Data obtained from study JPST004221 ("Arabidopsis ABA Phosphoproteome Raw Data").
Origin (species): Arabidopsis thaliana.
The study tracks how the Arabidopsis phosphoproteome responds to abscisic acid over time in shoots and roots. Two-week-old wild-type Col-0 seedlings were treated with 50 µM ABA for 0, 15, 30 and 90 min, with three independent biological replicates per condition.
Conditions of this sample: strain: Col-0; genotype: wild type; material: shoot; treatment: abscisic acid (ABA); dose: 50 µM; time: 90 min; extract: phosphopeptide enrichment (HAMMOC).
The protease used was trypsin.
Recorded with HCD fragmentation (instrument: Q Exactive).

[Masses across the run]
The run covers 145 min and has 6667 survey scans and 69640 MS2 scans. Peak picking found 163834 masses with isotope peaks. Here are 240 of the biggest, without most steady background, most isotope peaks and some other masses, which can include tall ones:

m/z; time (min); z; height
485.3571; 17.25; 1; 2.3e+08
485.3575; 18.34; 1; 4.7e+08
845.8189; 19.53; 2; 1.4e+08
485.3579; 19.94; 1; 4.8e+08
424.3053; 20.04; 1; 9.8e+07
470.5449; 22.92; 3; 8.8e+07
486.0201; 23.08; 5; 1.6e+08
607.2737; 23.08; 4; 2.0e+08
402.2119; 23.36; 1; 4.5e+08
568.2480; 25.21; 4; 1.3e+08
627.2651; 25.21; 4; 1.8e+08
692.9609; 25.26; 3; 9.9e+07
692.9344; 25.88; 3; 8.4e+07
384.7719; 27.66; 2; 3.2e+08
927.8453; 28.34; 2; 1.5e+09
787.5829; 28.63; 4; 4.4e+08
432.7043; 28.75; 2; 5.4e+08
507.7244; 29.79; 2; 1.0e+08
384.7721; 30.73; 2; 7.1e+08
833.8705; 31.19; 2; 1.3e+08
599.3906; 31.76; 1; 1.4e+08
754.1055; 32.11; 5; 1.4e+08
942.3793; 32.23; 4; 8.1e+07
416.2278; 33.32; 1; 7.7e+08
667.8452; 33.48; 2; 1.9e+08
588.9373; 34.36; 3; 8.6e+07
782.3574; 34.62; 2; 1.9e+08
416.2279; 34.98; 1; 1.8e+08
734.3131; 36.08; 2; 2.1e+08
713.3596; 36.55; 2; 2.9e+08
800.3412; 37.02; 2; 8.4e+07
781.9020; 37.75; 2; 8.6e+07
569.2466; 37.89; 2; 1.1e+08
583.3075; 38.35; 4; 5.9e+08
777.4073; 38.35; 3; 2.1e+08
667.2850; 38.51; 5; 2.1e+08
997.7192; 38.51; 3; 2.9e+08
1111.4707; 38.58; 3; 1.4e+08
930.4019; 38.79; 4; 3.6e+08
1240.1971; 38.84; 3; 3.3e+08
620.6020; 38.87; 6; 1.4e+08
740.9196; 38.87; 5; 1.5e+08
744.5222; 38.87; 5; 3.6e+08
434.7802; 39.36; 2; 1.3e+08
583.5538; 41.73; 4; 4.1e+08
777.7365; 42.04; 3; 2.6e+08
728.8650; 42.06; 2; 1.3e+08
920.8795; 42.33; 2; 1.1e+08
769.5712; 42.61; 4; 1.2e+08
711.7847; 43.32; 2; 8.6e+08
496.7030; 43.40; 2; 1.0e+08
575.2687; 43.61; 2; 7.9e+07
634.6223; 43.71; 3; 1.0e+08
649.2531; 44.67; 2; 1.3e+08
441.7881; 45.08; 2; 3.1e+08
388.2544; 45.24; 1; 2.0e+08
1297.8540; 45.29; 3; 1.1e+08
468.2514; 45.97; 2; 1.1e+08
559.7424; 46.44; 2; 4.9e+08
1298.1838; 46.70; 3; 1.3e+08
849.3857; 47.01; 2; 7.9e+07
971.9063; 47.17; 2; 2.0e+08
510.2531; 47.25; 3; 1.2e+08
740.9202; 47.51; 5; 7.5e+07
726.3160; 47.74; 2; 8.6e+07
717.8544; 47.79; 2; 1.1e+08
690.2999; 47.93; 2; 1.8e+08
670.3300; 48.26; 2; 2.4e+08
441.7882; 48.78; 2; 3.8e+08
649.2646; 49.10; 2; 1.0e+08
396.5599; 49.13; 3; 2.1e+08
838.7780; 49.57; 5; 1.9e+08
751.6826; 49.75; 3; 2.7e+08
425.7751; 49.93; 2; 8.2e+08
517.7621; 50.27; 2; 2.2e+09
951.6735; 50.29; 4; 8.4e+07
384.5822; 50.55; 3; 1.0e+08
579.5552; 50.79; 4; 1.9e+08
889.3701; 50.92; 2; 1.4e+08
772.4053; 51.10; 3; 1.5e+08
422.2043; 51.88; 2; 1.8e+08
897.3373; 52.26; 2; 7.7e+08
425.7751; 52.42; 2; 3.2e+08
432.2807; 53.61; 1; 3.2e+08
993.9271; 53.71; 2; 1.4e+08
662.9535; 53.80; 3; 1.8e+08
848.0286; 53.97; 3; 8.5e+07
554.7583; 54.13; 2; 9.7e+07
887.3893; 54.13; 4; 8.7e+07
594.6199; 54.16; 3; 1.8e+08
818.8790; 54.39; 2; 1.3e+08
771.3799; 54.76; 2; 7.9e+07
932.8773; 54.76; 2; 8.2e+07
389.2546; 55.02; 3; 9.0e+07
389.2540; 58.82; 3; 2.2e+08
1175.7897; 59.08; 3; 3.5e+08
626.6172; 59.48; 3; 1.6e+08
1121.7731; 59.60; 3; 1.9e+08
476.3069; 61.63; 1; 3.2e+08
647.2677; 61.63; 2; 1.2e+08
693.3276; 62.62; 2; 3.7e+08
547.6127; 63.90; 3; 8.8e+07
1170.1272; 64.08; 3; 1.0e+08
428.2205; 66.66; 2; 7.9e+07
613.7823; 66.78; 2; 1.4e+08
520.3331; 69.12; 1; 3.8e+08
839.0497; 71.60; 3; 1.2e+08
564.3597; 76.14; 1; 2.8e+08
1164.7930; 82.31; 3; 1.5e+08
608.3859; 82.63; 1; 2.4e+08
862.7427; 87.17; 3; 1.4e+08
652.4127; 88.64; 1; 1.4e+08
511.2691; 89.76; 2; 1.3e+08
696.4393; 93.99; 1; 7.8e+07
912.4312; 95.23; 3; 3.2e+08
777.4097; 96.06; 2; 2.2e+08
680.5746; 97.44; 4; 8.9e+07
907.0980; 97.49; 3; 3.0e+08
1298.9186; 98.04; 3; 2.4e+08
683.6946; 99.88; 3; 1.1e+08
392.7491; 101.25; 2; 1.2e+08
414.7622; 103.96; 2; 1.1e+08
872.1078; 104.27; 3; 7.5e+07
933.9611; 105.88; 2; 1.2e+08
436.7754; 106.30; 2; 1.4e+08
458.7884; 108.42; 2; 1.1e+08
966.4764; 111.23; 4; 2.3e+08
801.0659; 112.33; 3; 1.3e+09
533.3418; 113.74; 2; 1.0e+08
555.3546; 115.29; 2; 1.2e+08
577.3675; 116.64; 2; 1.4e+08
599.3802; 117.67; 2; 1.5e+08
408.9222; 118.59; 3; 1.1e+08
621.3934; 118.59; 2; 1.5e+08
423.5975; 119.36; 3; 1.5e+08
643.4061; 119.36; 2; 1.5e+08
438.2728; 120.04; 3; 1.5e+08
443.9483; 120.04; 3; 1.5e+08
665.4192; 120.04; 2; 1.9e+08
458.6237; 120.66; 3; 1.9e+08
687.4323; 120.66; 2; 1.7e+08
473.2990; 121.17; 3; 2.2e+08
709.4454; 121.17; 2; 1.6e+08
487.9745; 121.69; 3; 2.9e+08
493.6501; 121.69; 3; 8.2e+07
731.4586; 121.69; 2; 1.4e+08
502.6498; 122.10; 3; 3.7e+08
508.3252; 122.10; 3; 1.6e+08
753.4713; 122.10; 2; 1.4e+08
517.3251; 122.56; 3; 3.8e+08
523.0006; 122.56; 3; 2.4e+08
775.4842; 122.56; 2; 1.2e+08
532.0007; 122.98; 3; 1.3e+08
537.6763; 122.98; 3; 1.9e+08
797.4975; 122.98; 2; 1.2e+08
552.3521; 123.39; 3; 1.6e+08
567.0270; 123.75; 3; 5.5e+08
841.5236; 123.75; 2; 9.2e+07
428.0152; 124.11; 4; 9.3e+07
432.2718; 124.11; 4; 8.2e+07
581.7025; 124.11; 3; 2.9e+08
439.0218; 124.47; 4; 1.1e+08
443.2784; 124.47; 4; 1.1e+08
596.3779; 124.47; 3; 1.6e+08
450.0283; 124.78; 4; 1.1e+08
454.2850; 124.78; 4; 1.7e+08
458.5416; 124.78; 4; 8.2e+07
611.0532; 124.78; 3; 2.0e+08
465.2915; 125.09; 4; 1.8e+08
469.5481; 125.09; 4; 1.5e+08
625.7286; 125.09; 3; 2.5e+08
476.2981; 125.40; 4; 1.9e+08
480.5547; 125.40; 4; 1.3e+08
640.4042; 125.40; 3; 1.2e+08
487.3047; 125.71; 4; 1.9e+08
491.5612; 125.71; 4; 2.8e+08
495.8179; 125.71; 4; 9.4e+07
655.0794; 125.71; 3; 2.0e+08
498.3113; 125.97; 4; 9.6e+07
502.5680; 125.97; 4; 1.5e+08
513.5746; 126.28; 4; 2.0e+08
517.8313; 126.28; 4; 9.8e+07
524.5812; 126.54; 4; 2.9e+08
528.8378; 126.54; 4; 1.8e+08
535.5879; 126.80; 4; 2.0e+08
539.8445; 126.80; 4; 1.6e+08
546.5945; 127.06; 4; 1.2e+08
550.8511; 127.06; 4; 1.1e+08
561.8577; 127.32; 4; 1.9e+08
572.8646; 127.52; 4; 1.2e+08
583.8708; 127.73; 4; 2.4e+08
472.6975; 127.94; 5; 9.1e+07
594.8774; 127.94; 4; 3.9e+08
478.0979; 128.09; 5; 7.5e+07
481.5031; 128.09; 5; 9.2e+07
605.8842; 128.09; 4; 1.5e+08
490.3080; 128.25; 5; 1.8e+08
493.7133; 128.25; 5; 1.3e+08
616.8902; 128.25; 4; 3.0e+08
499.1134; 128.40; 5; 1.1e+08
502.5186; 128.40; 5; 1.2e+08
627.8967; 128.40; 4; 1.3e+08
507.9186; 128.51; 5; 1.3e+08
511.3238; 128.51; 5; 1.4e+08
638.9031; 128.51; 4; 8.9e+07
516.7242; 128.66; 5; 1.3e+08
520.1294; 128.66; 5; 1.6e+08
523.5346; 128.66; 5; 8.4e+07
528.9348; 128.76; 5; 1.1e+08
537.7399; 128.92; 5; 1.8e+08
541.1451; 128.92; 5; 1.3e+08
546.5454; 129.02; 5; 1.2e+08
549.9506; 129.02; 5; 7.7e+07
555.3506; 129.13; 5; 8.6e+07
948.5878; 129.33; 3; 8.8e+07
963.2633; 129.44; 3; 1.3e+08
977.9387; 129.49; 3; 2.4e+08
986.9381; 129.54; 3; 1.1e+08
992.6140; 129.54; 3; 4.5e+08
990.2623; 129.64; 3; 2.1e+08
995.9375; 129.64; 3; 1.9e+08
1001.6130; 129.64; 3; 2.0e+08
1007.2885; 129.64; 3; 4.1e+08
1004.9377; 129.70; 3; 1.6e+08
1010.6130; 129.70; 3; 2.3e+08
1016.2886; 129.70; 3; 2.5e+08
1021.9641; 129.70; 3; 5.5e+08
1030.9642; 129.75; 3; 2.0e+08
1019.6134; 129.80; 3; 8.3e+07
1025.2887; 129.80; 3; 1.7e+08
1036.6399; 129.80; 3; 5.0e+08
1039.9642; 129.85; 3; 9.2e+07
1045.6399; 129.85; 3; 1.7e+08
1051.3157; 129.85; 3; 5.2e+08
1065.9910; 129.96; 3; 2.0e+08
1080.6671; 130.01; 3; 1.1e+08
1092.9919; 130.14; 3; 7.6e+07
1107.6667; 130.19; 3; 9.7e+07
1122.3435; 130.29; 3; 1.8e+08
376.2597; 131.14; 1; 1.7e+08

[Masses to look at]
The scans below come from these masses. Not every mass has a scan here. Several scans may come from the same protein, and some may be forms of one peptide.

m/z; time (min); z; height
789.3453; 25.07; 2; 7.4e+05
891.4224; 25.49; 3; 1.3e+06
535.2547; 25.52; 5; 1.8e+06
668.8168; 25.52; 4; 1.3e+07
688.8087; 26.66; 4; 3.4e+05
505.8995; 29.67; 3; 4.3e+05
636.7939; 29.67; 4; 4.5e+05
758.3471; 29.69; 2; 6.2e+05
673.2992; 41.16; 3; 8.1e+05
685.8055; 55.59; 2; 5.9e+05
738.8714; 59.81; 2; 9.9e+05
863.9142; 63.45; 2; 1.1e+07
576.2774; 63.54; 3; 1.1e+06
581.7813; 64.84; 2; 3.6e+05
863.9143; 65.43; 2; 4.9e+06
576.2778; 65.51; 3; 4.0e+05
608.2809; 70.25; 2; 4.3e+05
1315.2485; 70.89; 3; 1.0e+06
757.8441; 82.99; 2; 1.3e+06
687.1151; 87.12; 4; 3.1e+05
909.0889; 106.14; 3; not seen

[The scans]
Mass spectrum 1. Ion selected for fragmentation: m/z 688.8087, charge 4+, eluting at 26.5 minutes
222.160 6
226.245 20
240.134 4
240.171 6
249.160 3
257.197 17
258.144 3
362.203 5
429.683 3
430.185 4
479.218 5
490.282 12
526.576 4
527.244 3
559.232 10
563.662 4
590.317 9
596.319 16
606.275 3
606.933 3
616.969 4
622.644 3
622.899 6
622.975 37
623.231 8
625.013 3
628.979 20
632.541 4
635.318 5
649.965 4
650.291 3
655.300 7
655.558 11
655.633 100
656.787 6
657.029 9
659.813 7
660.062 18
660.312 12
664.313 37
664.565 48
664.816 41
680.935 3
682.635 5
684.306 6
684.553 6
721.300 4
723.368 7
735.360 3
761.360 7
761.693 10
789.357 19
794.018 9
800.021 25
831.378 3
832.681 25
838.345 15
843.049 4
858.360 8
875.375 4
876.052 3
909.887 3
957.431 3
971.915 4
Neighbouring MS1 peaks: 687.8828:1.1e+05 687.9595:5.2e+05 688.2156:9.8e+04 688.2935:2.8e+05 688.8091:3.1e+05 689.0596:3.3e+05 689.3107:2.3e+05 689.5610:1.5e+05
Marked peaks:
m/z 362.20: y3
m/z 606.28: y5
m/z 721.30: y6
m/z 858.36: y7
m/z 429.68: y7++
m/z 957.43: y8
m/z 479.22: y8++
m/z 838.35: y14++
m/z 559.23: y14+++
m/z 680.94: y17+++
m/z 832.68: y21+++
m/z 875.38: y22+++
m/z 656.79: y22++++
m/z 257.20: b2
m/z 258.14: y2-NH3
m/z 789.36: y14-H3PO4++
m/z 971.92: y17-H3PO4++
m/z 240.17: b2-NH3
m/z 490.28: b9-H3PO4++
m/z 735.36: b13-H3PO4++
m/z 664.31: parent-H3PO4++++
m/z 684.31: parent-H2O++++
m/z 684.55: parent-NH3++++
m/z 664.57: parent-H3PO4++++ M+1
m/z 664.82: parent-H3PO4++++ M+2
Best hit: KKPTEKPST[Phospho]PPS[Phospho]EEVVHDEDSQK, 0.60 or KKPTEKPS[Phospho]TPPS[Phospho]EEVVHDEDSQK, 0.25

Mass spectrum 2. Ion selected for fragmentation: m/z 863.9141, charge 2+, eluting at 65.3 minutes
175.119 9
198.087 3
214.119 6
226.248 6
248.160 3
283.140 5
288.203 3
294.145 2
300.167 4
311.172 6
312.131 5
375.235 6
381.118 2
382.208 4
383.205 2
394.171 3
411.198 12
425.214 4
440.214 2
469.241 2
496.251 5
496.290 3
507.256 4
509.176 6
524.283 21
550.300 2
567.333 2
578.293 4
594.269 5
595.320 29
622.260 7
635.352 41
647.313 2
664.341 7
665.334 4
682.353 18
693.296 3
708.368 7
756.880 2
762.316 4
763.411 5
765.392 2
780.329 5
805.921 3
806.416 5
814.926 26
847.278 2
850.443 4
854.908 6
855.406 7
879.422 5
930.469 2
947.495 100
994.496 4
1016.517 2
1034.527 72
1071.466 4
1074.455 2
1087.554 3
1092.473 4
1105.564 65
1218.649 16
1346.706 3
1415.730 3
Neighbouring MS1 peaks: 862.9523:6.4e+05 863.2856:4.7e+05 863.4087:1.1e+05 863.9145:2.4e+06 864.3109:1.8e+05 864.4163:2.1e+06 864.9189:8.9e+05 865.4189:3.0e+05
Marked peaks:
m/z 175.12: y1
m/z 288.20: y2
m/z 375.24: y3
m/z 635.35: y5
m/z 763.41: y6
m/z 850.44: y7
m/z 947.50: y8
m/z 1034.53: y9
m/z 1105.56: y10
m/z 1218.65: y11
m/z 1346.71: y12
m/z 214.12: b2
m/z 381.12: b3
m/z 509.18: b4
m/z 622.26: b5
m/z 693.30: b6
m/z 780.33: b7
m/z 1092.47: b10
m/z 930.47: y8-NH3
m/z 1016.52: y9-H2O
m/z 1087.55: y10-H2O
m/z 1415.73: y13-H3PO4
m/z 708.37: y13-H3PO4++
m/z 765.39: y14-H3PO4++
m/z 283.14: b3-H3PO4
m/z 411.20: b4-H3PO4
m/z 524.28: b5-H3PO4
m/z 595.32: b6-H3PO4
m/z 682.35: b7-H3PO4
m/z 762.32: b7-H2O
m/z 994.50: b10-H3PO4
m/z 1074.46: b10-H2O
m/z 594.27: a5
m/z 814.93: parent-H3PO4++
m/z 854.91: parent-H2O++
m/z 855.41: parent-NH3++
Best hit: VNS[Phospho]QLASPSQPYSLR, 0.99

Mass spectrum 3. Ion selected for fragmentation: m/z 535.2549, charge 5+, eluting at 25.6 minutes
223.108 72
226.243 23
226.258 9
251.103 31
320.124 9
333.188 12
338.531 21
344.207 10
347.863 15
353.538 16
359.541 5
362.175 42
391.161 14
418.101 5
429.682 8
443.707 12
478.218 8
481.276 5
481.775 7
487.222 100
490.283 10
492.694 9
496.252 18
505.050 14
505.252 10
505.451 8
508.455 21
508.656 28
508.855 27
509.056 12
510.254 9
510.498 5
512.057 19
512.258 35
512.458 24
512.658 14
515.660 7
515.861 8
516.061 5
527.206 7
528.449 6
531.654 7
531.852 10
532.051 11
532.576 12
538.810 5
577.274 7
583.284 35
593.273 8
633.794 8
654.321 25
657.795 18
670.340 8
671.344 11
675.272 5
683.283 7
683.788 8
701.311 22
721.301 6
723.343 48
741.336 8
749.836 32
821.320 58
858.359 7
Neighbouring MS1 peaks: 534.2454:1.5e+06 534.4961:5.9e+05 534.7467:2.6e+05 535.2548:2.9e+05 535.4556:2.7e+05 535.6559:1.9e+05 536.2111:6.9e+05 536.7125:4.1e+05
Marked peaks:
m/z 721.30: y6
m/z 858.36: y7
m/z 429.68: y7++
m/z 593.27: y10++
m/z 657.80: y11++
m/z 701.31: y12++
m/z 749.84: y13++
m/z 532.58: y14+++
m/z 490.28: b9-H3PO4++
m/z 538.81: b10-H3PO4++
m/z 515.66: parent-H3PO4^5
m/z 531.65: parent-H2O^5
m/z 531.85: parent-NH3^5
m/z 515.86: parent-H3PO4^5 M+1
m/z 516.06: parent-H3PO4^5 M+2
m/z 532.05: parent-NH3^5 M+1
Best hit: KKPTEKPST[Phospho]PPSEEVVHDEDSQK, 0.45 or KKPTEKPS[Phospho]TPPSEEVVHDEDSQK, 0.35 or KKPT[Phospho]EKPSTPPSEEVVHDEDSQK, 0.10

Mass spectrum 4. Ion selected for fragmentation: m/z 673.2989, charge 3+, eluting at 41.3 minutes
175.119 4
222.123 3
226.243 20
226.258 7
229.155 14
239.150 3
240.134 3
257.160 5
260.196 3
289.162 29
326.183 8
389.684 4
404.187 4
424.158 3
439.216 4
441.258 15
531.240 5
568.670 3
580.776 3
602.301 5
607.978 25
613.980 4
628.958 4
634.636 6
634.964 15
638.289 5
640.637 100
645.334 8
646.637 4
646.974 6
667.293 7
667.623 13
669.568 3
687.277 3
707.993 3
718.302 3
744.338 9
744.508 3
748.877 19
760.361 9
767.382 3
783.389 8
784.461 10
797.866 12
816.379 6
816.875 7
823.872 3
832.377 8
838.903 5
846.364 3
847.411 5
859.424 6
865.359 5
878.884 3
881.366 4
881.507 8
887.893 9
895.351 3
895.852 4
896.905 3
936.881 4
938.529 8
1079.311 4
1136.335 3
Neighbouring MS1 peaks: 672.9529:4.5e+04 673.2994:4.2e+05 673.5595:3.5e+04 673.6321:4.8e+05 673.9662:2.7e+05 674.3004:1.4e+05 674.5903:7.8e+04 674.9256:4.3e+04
Marked peaks:
m/z 175.12: y1
m/z 289.16: y2
m/z 404.19: y3
m/z 645.33: y5
m/z 760.36: y6
m/z 859.42: y7
m/z 797.87: y13++
m/z 881.37: y14++
m/z 257.16: b2
m/z 424.16: b3
m/z 389.68: b6++
m/z 439.22: b7++
m/z 687.28: b11++
m/z 865.36: b14++
m/z 748.88: y13-H3PO4++
m/z 832.38: y14-H3PO4++
m/z 936.88: y15-NH3++
m/z 239.15: b2-H2O
m/z 240.13: b2-NH3
m/z 326.18: b3-H3PO4
m/z 531.24: b9-H3PO4++
m/z 580.78: b10-H3PO4++
m/z 638.29: b11-H3PO4++
m/z 816.38: b14-H3PO4++
m/z 640.64: parent-H3PO4+++
m/z 667.29: parent-H2O+++
m/z 667.62: parent-NH3+++
m/z 816.88: b14-H3PO4++ M+1
Best hit: KQS[Phospho]PTRVS[Phospho]DVDQIDNR, 0.99

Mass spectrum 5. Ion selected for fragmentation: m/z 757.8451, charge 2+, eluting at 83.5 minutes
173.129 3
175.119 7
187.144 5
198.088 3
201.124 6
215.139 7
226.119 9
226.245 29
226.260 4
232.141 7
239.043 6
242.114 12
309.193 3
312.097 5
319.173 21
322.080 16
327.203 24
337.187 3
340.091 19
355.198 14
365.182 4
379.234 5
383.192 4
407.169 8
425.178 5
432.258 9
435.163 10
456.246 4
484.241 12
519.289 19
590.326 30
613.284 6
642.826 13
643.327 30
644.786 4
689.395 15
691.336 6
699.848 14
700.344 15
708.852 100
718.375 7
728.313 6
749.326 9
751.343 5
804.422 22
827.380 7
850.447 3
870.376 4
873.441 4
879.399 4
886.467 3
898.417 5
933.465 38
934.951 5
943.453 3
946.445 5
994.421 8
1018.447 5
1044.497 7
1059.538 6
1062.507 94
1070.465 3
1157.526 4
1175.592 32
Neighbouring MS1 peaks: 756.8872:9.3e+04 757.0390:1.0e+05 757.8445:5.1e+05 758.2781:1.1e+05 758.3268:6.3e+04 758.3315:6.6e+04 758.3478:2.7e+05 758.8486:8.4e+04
Marked peaks:
m/z 175.12: y1
m/z 232.14: y2
m/z 319.17: y3
m/z 432.26: y4
m/z 519.29: y5
m/z 590.33: y6
m/z 689.40: y7
m/z 804.42: y8
m/z 933.47: y9
m/z 1062.51: y10
m/z 1175.59: y11
m/z 239.04: b2
m/z 340.09: b3
m/z 1044.50: y10-H2O
m/z 242.11: b3-H3PO4
m/z 322.08: b3-H2O
m/z 355.20: b4-H3PO4
m/z 435.16: b4-H2O
m/z 484.24: b5-H3PO4
m/z 613.28: b6-H3PO4
m/z 728.31: b7-H3PO4
m/z 827.38: b8-H3PO4
m/z 898.42: b9-H3PO4
m/z 312.10: a3
m/z 708.85: parent-H3PO4++
m/z 749.33: parent-NH3++
m/z 173.13: int(SI-CO)
m/z 187.14: int(TI-CO)
m/z 201.12: int(SI)
m/z 215.14: int(TI)
Best hit: S[Phospho]ATIEEDVASISGR, 0.99

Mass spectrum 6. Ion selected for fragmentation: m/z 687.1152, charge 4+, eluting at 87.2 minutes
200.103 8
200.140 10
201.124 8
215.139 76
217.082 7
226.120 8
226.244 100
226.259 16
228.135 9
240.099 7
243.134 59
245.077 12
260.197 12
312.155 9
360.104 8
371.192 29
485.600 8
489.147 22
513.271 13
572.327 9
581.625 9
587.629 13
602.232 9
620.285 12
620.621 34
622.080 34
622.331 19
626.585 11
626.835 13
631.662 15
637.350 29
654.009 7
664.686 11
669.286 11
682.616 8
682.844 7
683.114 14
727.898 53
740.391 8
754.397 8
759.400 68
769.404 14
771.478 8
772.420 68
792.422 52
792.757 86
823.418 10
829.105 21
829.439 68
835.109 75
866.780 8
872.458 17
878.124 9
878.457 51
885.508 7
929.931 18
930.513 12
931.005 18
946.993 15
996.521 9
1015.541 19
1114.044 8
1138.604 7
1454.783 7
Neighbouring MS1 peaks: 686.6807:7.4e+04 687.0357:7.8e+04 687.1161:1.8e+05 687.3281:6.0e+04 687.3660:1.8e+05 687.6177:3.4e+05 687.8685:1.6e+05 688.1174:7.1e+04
Marked peaks:
m/z 260.20: y2
m/z 771.48: y7
m/z 1015.54: y9
m/z 572.33: y10++
m/z 1454.78: y13
m/z 727.90: y13++
m/z 485.60: y13+++
m/z 878.46: y16++
m/z 946.99: y17++
m/z 631.66: y17+++
m/z 996.52: y18++
m/z 664.69: y18+++
m/z 740.39: y20+++
m/z 1138.60: y21++
m/z 759.40: y21+++
m/z 792.42: y22+++
m/z 835.11: y23+++
m/z 626.59: y23++++
m/z 878.12: y24+++
m/z 243.13: b2
m/z 371.19: b3
m/z 215.14: a2
m/z 682.62: parent-H2O++++
m/z 200.14: int(QV-CO)
m/z 217.08: int(DE-CO)
m/z 228.14: int(QV)
m/z 245.08: int(DE)
m/z 312.16: int(PVD)
m/z 626.84: y23++++ M+1
m/z 792.76: y22+++ M+1
Best hit: LEQVGNLVHDSVPVDKDEANNLVIK, 0.99

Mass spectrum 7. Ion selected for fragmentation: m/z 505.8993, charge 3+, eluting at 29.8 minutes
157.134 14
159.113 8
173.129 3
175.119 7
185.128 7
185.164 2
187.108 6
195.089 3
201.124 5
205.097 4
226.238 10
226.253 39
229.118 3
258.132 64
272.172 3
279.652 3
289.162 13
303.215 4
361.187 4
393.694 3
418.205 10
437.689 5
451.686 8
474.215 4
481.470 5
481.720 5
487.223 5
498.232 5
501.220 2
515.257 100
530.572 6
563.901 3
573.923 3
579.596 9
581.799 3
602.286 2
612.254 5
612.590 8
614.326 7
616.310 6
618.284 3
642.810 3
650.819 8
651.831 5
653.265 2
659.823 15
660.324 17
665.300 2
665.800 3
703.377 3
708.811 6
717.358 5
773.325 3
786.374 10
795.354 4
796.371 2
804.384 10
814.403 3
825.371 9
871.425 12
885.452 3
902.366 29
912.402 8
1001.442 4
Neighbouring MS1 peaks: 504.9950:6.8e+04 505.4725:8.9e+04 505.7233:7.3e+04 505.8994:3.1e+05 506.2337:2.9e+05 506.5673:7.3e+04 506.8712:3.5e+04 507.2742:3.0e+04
Marked peaks:
m/z 175.12: y1
m/z 289.16: y2
m/z 418.21: y3
m/z 515.26: y4
m/z 258.13: y4++
m/z 614.33: y5
m/z 814.40: y7
m/z 871.43: y8
m/z 581.80: y10++
m/z 665.30: y11++
m/z 708.81: y12++
m/z 187.11: b2
m/z 773.33: b7
m/z 902.37: b8
m/z 451.69: b8++
m/z 1001.44: b9
m/z 501.22: b9++
m/z 498.23: y4-NH3
m/z 616.31: y11-H3PO4++
m/z 659.82: y12-H3PO4++
m/z 804.38: b8-H3PO4
m/z 159.11: a2
m/z 201.12: int(EV-CO)
m/z 229.12: int(EV)
m/z 660.32: y12-H3PO4++ M+1
m/z 665.80: y11++ M+1
Best hit: VSS[Phospho]YKGAEVPENR, 0.99

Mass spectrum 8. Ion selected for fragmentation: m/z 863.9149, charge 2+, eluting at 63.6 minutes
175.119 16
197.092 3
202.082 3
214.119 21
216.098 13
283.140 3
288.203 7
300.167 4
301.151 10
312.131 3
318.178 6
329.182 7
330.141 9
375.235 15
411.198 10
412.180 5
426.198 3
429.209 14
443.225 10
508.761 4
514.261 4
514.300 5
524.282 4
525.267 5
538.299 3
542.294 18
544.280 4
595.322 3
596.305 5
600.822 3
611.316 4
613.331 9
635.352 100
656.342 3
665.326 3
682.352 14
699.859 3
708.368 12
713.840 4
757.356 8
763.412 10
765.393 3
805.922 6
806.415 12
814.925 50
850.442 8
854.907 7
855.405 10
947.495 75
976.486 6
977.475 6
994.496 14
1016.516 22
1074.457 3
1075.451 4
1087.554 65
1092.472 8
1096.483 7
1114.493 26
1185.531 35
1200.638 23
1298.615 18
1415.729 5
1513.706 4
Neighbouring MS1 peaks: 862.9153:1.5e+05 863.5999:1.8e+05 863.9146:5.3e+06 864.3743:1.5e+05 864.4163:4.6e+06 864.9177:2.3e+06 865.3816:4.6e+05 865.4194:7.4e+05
Same precursor as scan 2, but 2 min earlier. A modification may sit on another residue here, which would move the fragments between the two sites. Shared peaks include scan 2's b10, y1, y2, y3, y5, y6, y7 and y8.
Marked peaks:
m/z 175.12: y1
m/z 288.20: y2
m/z 375.24: y3
m/z 538.30: y4
m/z 635.35: y5
m/z 763.41: y6
m/z 850.44: y7
m/z 947.50: y8
m/z 1114.49: y9
m/z 1185.53: y10
m/z 1298.62: y11
m/z 713.84: y12++
m/z 1513.71: y13
m/z 757.36: y13++
m/z 214.12: b2
m/z 301.15: b3
m/z 429.21: b4
m/z 542.29: b5
m/z 613.33: b6
m/z 1092.47: b10
m/z 1016.52: y9-H3PO4
m/z 1096.48: y9-H2O
m/z 508.76: y9-H3PO4++
m/z 1087.55: y10-H3PO4
m/z 544.28: y10-H3PO4++
m/z 1200.64: y11-H3PO4
m/z 600.82: y11-H3PO4++
m/z 1415.73: y13-H3PO4
m/z 708.37: y13-H3PO4++
m/z 765.39: y14-H3PO4++
m/z 197.09: b2-NH3
m/z 283.14: b3-H2O
m/z 411.20: b4-H2O
m/z 412.18: b4-NH3
m/z 524.28: b5-H2O
m/z 525.27: b5-NH3
m/z 595.32: b6-H2O
m/z 596.31: b6-NH3
m/z 682.35: b7-H3PO4
m/z 994.50: b10-H3PO4
m/z 1074.46: b10-H2O
m/z 1075.45: b10-NH3
m/z 514.30: a5
m/z 814.93: parent-H3PO4++
m/z 854.91: parent-H2O++
m/z 855.41: parent-NH3++
m/z 202.08: int(NS)
m/z 216.10: int(SQ)
m/z 312.13: int(NSQ-H2O)
m/z 329.18: int(SQL)
m/z 330.14: int(NSQ)
m/z 443.23: int(NSQL)
Best hit: VNSQLAS[Phospho]PSQPYSLR, 0.99

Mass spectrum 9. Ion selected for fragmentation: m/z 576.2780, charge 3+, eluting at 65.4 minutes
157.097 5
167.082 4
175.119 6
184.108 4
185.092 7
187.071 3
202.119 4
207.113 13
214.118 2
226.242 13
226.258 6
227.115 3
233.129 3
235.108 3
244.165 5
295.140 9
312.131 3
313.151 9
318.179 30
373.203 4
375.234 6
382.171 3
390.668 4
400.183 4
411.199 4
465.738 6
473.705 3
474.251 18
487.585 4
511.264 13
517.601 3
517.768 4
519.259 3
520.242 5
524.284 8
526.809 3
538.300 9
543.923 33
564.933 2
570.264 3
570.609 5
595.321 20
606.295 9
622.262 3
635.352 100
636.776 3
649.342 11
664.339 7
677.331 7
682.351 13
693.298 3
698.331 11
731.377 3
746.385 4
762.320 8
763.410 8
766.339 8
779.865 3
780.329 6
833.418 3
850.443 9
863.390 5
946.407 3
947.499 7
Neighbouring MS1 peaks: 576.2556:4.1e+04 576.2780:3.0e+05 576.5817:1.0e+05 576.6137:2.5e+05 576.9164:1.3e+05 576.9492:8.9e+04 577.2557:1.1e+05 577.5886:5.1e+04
The same neutral mass as scan 2, in a different charge state and at about the same time. The peaks in common include that scan's b6, b7, y1, y3, y5, y6, y7 and y8.
Marked peaks:
m/z 175.12: y1
m/z 375.23: y3
m/z 538.30: y4
m/z 635.35: y5
m/z 318.18: y5++
m/z 763.41: y6
m/z 850.44: y7
m/z 947.50: y8
m/z 474.25: y8++
m/z 517.77: y9++
m/z 214.12: b2
m/z 622.26: b5
m/z 693.30: b6
m/z 780.33: b7
m/z 746.39: y6-NH3
m/z 373.20: y6-H2O++
m/z 833.42: y7-NH3
m/z 465.74: y8-NH3++
m/z 411.20: b4-H3PO4
m/z 524.28: b5-H3PO4
m/z 595.32: b6-H3PO4
m/z 682.35: b7-H3PO4
m/z 762.32: b7-H2O
m/z 946.41: b9-H2O
m/z 157.10: int(SP-CO)
m/z 167.08: int(SP-H2O)
m/z 185.09: int(SP)
m/z 295.14: int(PSQ-H2O)
m/z 313.15: int(PSQ)
m/z 400.18: int(SPSQ)
Best hit: VNS[Phospho]QLASPSQPYSLR, 0.99

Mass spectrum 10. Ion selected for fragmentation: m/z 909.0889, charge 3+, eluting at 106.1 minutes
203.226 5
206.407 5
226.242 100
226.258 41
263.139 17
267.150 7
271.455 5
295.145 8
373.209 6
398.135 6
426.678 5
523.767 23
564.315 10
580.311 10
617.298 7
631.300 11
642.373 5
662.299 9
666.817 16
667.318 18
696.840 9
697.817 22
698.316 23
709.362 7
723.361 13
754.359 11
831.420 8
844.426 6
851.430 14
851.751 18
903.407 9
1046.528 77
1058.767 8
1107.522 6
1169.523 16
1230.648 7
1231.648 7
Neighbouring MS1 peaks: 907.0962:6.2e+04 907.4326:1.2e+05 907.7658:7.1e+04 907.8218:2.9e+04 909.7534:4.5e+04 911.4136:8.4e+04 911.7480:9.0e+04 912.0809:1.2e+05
Marked peaks: none made
Best hit: not identified

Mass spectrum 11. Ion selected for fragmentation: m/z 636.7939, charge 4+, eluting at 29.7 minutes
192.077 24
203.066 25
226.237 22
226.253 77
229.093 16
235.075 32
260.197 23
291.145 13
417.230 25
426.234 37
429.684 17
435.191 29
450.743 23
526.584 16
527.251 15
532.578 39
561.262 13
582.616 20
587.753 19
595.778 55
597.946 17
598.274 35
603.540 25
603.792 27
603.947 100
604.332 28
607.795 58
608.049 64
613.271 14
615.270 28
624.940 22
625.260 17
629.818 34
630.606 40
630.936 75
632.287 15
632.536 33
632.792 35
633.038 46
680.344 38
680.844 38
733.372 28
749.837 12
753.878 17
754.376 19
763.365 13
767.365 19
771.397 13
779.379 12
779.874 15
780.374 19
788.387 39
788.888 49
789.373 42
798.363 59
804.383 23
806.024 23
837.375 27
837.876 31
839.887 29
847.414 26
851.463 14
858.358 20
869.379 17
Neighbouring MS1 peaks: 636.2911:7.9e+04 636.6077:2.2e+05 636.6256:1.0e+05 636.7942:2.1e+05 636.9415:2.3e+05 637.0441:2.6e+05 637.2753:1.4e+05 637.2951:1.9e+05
Marked peaks:
m/z 858.36: y7
m/z 429.68: y7++
m/z 749.84: y13++
m/z 798.36: y14++
m/z 532.58: y14+++
m/z 806.02: y21+++
m/z 839.89: y15-H3PO4++
m/z 851.46: b8-H3PO4
m/z 426.23: b8-H3PO4++
m/z 632.29: parent-H2O++++
m/z 632.54: parent-NH3++++
m/z 632.79: parent-NH3++++ M+1
m/z 633.04: parent-NH3++++ M+2
Best hit: KPTEKPST[Phospho]PPSEEVVHDEDSQK, 0.35 or KPTEKPS[Phospho]TPPSEEVVHDEDSQK, 0.15 or KPT[Phospho]EKPSTPPSEEVVHDEDSQK, 0.10

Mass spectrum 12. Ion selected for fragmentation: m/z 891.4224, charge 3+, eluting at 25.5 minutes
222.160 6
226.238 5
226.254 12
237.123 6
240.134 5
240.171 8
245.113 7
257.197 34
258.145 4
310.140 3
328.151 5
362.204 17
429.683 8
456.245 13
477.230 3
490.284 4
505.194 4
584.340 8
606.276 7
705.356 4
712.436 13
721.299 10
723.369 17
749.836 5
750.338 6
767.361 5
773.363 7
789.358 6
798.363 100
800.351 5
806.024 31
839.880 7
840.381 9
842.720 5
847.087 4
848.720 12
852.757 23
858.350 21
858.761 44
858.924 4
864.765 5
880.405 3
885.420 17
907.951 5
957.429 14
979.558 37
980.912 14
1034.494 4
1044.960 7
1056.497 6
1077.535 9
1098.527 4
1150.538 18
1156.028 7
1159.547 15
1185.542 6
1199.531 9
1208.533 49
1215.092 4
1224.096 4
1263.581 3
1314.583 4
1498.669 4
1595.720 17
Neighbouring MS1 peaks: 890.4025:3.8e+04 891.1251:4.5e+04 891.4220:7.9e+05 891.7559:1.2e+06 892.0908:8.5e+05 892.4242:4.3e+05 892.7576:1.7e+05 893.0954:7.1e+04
Marked peaks:
m/z 362.20: y3
m/z 477.23: y4
m/z 606.28: y5
m/z 721.30: y6
m/z 429.68: y7++
m/z 957.43: y8
m/z 1056.50: y9
m/z 1185.54: y10
m/z 1314.58: y11
m/z 1498.67: y13
m/z 749.84: y13++
m/z 1595.72: y14
m/z 798.36: y14++
m/z 980.91: y17++
m/z 1044.96: y18++
m/z 1208.53: y21++
m/z 806.02: y21+++
m/z 848.72: y22+++
m/z 257.20: b2
m/z 584.34: b5
m/z 712.44: b6
m/z 1077.54: b9
m/z 907.95: b16++
m/z 1156.03: b20++
m/z 1263.58: b22++
m/z 258.15: y2-NH3
m/z 789.36: y14-H2O++
m/z 839.88: y15-H3PO4++
m/z 1159.55: y21-H3PO4++
m/z 240.17: b2-NH3
m/z 979.56: b9-H3PO4
m/z 490.28: b9-H3PO4++
m/z 858.76: parent-H3PO4+++
m/z 885.42: parent-H2O+++
m/z 310.14: int(PTE-H2O)
m/z 328.15: int(PTE)
m/z 456.25: int(KPTE)
m/z 750.34: y13++ M+1
m/z 840.38: y15-H3PO4++ M+1
Best hit: KKPTEKPST[Phospho]PPSEEVVHDEDSQK, 0.90 or KKPTEKPS[Phospho]TPPSEEVVHDEDSQK, 0.05

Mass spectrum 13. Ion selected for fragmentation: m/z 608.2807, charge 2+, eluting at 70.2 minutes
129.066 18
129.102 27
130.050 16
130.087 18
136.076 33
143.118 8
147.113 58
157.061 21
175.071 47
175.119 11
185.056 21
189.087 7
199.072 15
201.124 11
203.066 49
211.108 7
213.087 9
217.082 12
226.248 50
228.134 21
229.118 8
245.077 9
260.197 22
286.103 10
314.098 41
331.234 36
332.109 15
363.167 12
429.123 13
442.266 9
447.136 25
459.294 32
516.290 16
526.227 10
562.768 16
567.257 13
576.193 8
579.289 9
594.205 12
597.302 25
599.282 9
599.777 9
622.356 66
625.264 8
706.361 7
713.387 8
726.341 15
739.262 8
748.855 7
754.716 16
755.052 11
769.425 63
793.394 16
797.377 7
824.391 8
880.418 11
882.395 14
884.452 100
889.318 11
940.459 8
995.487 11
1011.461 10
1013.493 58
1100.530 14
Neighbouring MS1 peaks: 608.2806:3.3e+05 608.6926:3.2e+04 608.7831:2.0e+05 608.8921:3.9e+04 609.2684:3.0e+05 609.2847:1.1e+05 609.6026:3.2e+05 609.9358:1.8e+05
Marked peaks:
m/z 147.11: y1
m/z 260.20: y2
m/z 331.23: y3
m/z 459.29: y4
m/z 622.36: y5
m/z 769.43: y6
m/z 884.45: y7
m/z 1013.49: y8
m/z 1100.53: y9
m/z 203.07: b2
m/z 332.11: b3
m/z 447.14: b4
m/z 594.21: b5
m/z 129.10: y1-H2O
m/z 130.09: y1-NH3
m/z 442.27: y4-NH3
m/z 995.49: y8-H2O
m/z 185.06: b2-H2O
m/z 314.10: b3-H2O
m/z 429.12: b4-H2O
m/z 576.19: b5-H2O
m/z 739.26: b6-H2O
m/z 175.07: a2
m/z 189.09: int(SE-CO)
m/z 199.07: int(SE-H2O)
m/z 217.08: int(SE)
m/z 245.08: int(ED)
m/z 363.17: int(YQA)
m/z 136.08: immonium Y
Best hit: N[Deamidated]SEDFYQALK, 0.99

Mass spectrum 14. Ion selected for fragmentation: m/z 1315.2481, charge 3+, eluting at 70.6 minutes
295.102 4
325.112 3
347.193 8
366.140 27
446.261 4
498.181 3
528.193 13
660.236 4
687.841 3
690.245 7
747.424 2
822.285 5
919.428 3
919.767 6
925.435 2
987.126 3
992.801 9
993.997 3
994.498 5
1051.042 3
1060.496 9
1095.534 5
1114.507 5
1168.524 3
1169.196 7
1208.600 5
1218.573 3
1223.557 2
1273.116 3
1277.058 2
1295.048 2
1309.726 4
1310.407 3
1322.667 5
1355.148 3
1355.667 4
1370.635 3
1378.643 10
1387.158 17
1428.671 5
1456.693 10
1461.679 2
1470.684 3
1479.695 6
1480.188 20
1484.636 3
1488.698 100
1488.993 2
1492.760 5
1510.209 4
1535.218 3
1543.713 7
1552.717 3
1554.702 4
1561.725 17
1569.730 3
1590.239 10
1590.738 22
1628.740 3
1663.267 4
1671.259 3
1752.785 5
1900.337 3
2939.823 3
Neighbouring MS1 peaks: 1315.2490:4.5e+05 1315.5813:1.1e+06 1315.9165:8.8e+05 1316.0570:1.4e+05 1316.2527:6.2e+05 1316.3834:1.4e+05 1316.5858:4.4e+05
Marked peaks: none made
Best hit: unidentified

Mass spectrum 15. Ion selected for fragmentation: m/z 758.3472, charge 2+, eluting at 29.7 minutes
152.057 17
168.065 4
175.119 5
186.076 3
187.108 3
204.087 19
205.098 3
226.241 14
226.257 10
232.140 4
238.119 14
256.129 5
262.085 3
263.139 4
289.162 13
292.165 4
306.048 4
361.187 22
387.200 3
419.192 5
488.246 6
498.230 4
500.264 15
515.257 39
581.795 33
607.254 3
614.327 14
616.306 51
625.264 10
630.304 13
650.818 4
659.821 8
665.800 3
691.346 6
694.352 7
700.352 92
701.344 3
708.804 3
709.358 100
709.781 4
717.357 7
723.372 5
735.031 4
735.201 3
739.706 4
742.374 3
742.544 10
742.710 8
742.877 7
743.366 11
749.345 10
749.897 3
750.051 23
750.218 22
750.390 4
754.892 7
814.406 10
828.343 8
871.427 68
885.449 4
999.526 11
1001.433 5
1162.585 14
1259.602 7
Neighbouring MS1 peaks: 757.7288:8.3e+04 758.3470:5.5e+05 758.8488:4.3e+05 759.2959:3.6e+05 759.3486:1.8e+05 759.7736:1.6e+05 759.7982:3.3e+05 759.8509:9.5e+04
The same neutral mass as scan 7, at another charge and at about the same time. Recurring here: scan 7's b9, y1, y2, y4, y5, y7, y8 and y10++.
Marked peaks:
m/z 175.12: y1
m/z 289.16: y2
m/z 515.26: y4
m/z 614.33: y5
m/z 743.37: y6
m/z 814.41: y7
m/z 871.43: y8
m/z 999.53: y9
m/z 500.26: y9++
m/z 1162.59: y10
m/z 581.80: y10++
m/z 187.11: b2
m/z 1001.43: b9
m/z 498.23: y4-NH3
m/z 616.31: y11-H3PO4++
m/z 659.82: y12-H3PO4++
m/z 256.13: b3-H3PO4
m/z 419.19: b4-H3PO4
m/z 709.36: parent-H3PO4++
m/z 749.35: parent-H2O++
m/z 292.17: int(YK)
Best hit: VSS[Phospho]YKGAEVPENR, 0.99

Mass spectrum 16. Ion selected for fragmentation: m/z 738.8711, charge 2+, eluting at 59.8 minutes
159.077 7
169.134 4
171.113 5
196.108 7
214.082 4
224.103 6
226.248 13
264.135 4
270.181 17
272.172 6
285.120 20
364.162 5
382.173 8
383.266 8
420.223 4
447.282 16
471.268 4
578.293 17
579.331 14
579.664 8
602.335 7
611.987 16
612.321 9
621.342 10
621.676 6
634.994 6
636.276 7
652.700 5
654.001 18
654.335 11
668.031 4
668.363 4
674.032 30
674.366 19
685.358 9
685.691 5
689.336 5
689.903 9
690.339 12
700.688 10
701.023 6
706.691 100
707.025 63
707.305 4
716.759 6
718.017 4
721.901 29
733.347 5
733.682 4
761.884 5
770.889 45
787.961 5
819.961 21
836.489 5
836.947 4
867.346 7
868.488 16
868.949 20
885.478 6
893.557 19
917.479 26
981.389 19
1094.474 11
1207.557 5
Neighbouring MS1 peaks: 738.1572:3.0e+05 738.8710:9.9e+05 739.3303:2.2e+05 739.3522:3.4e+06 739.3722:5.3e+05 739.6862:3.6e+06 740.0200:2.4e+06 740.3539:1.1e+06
Marked peaks:
m/z 636.28: y6
m/z 867.35: y8
m/z 981.39: y9
m/z 1094.47: y10
m/z 1207.56: y11
m/z 171.11: b2
m/z 270.18: b3
m/z 383.27: b4
Best hit: GLVLLNC[Carbamidomethyl]AGGM[Oxidation]NNK, 0.90

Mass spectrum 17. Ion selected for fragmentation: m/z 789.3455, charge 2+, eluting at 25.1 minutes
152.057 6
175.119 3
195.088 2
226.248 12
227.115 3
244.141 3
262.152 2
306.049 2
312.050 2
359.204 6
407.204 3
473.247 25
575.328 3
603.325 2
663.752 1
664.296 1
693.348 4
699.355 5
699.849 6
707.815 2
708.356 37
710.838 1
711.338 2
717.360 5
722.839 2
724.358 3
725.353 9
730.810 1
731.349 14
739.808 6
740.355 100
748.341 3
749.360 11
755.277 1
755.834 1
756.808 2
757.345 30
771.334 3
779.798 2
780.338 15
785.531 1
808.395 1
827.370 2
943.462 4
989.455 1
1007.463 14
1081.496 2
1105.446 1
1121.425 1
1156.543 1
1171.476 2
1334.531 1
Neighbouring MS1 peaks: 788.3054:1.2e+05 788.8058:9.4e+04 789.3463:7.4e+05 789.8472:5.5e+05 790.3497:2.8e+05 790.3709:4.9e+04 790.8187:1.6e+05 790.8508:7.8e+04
Marked peaks:
m/z 175.12: y1
m/z 262.15: y2
m/z 473.25: y4
m/z 1171.48: y10
m/z 244.14: b2
m/z 407.20: b3
m/z 603.33: b5
m/z 1105.45: b9
m/z 227.12: b2-NH3
m/z 1007.46: b9-H3PO4
m/z 575.33: a5
m/z 740.36: parent-H3PO4++
m/z 757.35: parent-CH4SO++
m/z 780.34: parent-H2O++
Best hit: SRYPVM[Oxidation]TSS[Phospho]PNSR, 0.75 or SRYPVM[Oxidation]T[Phospho]SSPNSR, 0.10 or SRYPVM[Oxidation]TS[Phospho]SPNSR, 0.10

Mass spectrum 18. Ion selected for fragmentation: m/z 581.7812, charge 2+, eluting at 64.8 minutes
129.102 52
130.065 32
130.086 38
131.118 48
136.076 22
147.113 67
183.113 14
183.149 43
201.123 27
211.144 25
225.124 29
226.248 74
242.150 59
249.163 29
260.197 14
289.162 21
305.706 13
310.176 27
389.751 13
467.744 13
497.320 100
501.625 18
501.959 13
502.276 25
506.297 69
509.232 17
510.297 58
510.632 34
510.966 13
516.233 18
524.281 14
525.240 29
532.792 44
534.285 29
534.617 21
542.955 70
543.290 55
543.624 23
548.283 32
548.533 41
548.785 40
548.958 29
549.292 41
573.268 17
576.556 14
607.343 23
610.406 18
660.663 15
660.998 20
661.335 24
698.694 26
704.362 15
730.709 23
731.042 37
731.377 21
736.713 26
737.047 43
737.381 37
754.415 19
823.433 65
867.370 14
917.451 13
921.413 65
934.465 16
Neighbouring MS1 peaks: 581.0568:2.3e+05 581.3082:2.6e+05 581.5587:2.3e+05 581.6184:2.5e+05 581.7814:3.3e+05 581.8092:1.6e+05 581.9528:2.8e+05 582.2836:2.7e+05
Marked peaks:
m/z 147.11: y1
m/z 310.18: y2
m/z 506.30: y4
m/z 607.34: y5
m/z 754.42: y6
m/z 921.41: y7
m/z 525.24: y8++
m/z 242.15: b2
m/z 129.10: y1-H2O
m/z 130.09: y1-NH3
m/z 737.38: y6-NH3
m/z 823.43: y7-H3PO4
m/z 516.23: y8-H2O++
m/z 225.12: b2-NH3
m/z 532.79: parent-H3PO4++
m/z 573.27: parent-NH3++
m/z 136.08: immonium Y
Best hit: LQS[Phospho]FTPVYK, 0.99

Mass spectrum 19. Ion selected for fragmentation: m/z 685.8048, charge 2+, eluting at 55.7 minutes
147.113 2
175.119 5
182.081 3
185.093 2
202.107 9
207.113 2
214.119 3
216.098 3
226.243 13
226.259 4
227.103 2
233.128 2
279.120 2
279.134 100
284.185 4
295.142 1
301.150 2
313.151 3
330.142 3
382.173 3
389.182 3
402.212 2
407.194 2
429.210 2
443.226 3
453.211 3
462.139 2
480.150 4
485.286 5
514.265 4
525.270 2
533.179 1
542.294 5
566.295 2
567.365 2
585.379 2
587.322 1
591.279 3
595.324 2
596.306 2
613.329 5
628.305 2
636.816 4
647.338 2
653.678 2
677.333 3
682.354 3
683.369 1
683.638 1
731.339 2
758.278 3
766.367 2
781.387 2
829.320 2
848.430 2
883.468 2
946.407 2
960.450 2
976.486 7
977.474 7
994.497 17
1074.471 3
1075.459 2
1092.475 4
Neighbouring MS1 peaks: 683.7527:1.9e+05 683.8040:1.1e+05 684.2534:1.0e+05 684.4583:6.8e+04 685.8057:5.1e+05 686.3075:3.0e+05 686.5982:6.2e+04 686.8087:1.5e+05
Relative to scan 9, this peptide measures about 356.22 Da lighter. The peaks in common include that scan's b2. Moved by the same mass: scan 9's y4 to 182.08 (y1 here), y5 to 279.13 (y2 here), y6 to 407.19 (y3 here), y8 to 591.28 (y5 here).
Marked peaks:
m/z 182.08: y1
m/z 279.13: y2
m/z 407.19: y3
m/z 591.28: y5
m/z 758.28: y6
m/z 829.32: y7
m/z 214.12: b2
m/z 301.15: b3
m/z 429.21: b4
m/z 542.29: b5
m/z 613.33: b6
m/z 1092.48: b10
m/z 389.18: y3-H2O
m/z 731.34: y7-H3PO4
m/z 525.27: b5-NH3
m/z 595.32: b6-H2O
m/z 596.31: b6-NH3
m/z 682.35: b7-H3PO4
m/z 946.41: b9-H2O
m/z 994.50: b10-H3PO4
m/z 1074.47: b10-H2O
m/z 636.82: parent-H3PO4++
m/z 185.09: int(PS)
m/z 216.10: int(SQ)
m/z 295.14: int(PSQ-H2O)
m/z 313.15: int(PSQ)
m/z 330.14: int(NSQ)
m/z 443.23: int(NSQL)
m/z 480.15: int(S[Phospho]PSQ)
Best hit: VNSQLAS[Phospho]PSQPY, 0.99

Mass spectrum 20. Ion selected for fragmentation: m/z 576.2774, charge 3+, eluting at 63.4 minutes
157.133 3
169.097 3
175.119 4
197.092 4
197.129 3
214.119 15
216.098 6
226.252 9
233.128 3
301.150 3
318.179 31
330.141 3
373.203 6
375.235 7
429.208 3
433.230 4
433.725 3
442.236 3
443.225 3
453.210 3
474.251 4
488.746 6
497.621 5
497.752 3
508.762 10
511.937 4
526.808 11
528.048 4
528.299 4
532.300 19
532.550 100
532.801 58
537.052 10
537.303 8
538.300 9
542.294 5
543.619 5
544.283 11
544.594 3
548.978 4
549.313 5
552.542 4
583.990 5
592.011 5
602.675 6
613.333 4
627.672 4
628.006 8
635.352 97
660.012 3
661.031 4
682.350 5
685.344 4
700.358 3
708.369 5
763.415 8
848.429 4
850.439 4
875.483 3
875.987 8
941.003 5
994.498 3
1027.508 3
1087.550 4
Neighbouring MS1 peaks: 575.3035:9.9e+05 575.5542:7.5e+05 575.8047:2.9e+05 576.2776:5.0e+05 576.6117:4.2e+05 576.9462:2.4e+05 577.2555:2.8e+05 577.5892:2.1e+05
The same precursor as scan 9, but 2 min earlier. A modification may sit on another residue here, which would move the fragments between the two sites. Recurring here: that scan's y1, y3, y4, y5, y5++, y6, y7 and y8++.
Marked peaks:
m/z 175.12: y1
m/z 375.24: y3
m/z 538.30: y4
m/z 635.35: y5
m/z 318.18: y5++
m/z 763.42: y6
m/z 850.44: y7
m/z 474.25: y8++
m/z 214.12: b2
m/z 301.15: b3
m/z 429.21: b4
m/z 542.29: b5
m/z 613.33: b6
m/z 373.20: y6-H2O++
m/z 508.76: y9-H3PO4++
m/z 1087.55: y10-H3PO4
m/z 544.28: y10-H3PO4++
m/z 708.37: y13-H3PO4++
m/z 197.09: b2-NH3
m/z 682.35: b7-H3PO4
m/z 994.50: b10-H3PO4
m/z 543.62: parent-H3PO4+++
m/z 216.10: int(SQ)
m/z 330.14: int(NSQ)
m/z 443.23: int(NSQL)
Best hit: VNSQLAS[Phospho]PSQPYSLR, 0.99

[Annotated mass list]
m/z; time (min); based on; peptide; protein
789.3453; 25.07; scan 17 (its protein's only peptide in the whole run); SRYPVM[Oxidation]TSS[Phospho]PNSR (site uncertain); CHR23 (rests on one peptide)
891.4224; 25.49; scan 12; KKPTEKPST[Phospho]PPSEEVVHDEDSQK (site uncertain); PDAT1
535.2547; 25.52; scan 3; KKPTEKPST[Phospho]PPSEEVVHDEDSQK (site uncertain); PDAT1
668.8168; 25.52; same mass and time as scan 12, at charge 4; KKPTEKPST[Phospho]PPSEEVVHDEDSQK (site uncertain); PDAT1
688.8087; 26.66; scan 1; KKPTEKPST[Phospho]PPS[Phospho]EEVVHDEDSQK (site uncertain); PDAT1
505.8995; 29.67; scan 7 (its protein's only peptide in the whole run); VSS[Phospho]YKGAEVPENR; At5g65490 (rests on one peptide)
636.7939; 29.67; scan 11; KPTEKPST[Phospho]PPSEEVVHDEDSQK (only a guess); PDAT1, if the peptide is right
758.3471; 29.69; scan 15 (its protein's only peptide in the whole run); VSS[Phospho]YKGAEVPENR; At5g65490 (rests on one peptide)
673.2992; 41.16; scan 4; KQS[Phospho]PTRVS[Phospho]DVDQIDNR; FH2
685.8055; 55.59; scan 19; VNSQLAS[Phospho]PSQPY; SPK1
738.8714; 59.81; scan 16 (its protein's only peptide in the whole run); GLVLLNC[Carbamidomethyl]AGGM[Oxidation]NNK; CLD1 (rests on one peptide)
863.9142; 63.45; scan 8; VNSQLAS[Phospho]PSQPYSLR; SPK1
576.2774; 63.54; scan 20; VNSQLAS[Phospho]PSQPYSLR; SPK1
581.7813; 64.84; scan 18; LQS[Phospho]FTPVYK; FH2
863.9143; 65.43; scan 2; VNS[Phospho]QLASPSQPYSLR; SPK1
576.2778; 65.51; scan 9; VNS[Phospho]QLASPSQPYSLR; SPK1
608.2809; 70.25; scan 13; N[Deamidated]SEDFYQALK; At5g27470
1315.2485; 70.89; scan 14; unknown; -
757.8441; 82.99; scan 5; S[Phospho]ATIEEDVASISGR; SPK1
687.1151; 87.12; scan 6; LEQVGNLVHDSVPVDKDEANNLVIK; At5g27470
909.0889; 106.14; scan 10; unknown; -

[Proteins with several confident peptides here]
- Scans 2, 5, 8, 9, 19 and 20: 3 peptides of Guanine nucleotide exchange factor SPIKE 1 (SPK1, Q8SAB7). These scans cover residues 89-102 and 1089-1103 of its 1830 residues.
- Scans 4 and 18: 2 peptides of Formin-like protein 2 (FH2, O22824). These scans cover residues 297-305 and 337-352 of its 894 residues.
- Scans 6 and 13: 2 peptides of Serine--tRNA ligase, cytoplasmic (At5g27470, Q39230). These scans cover residues 105-129 and 314-323 of its 451 residues.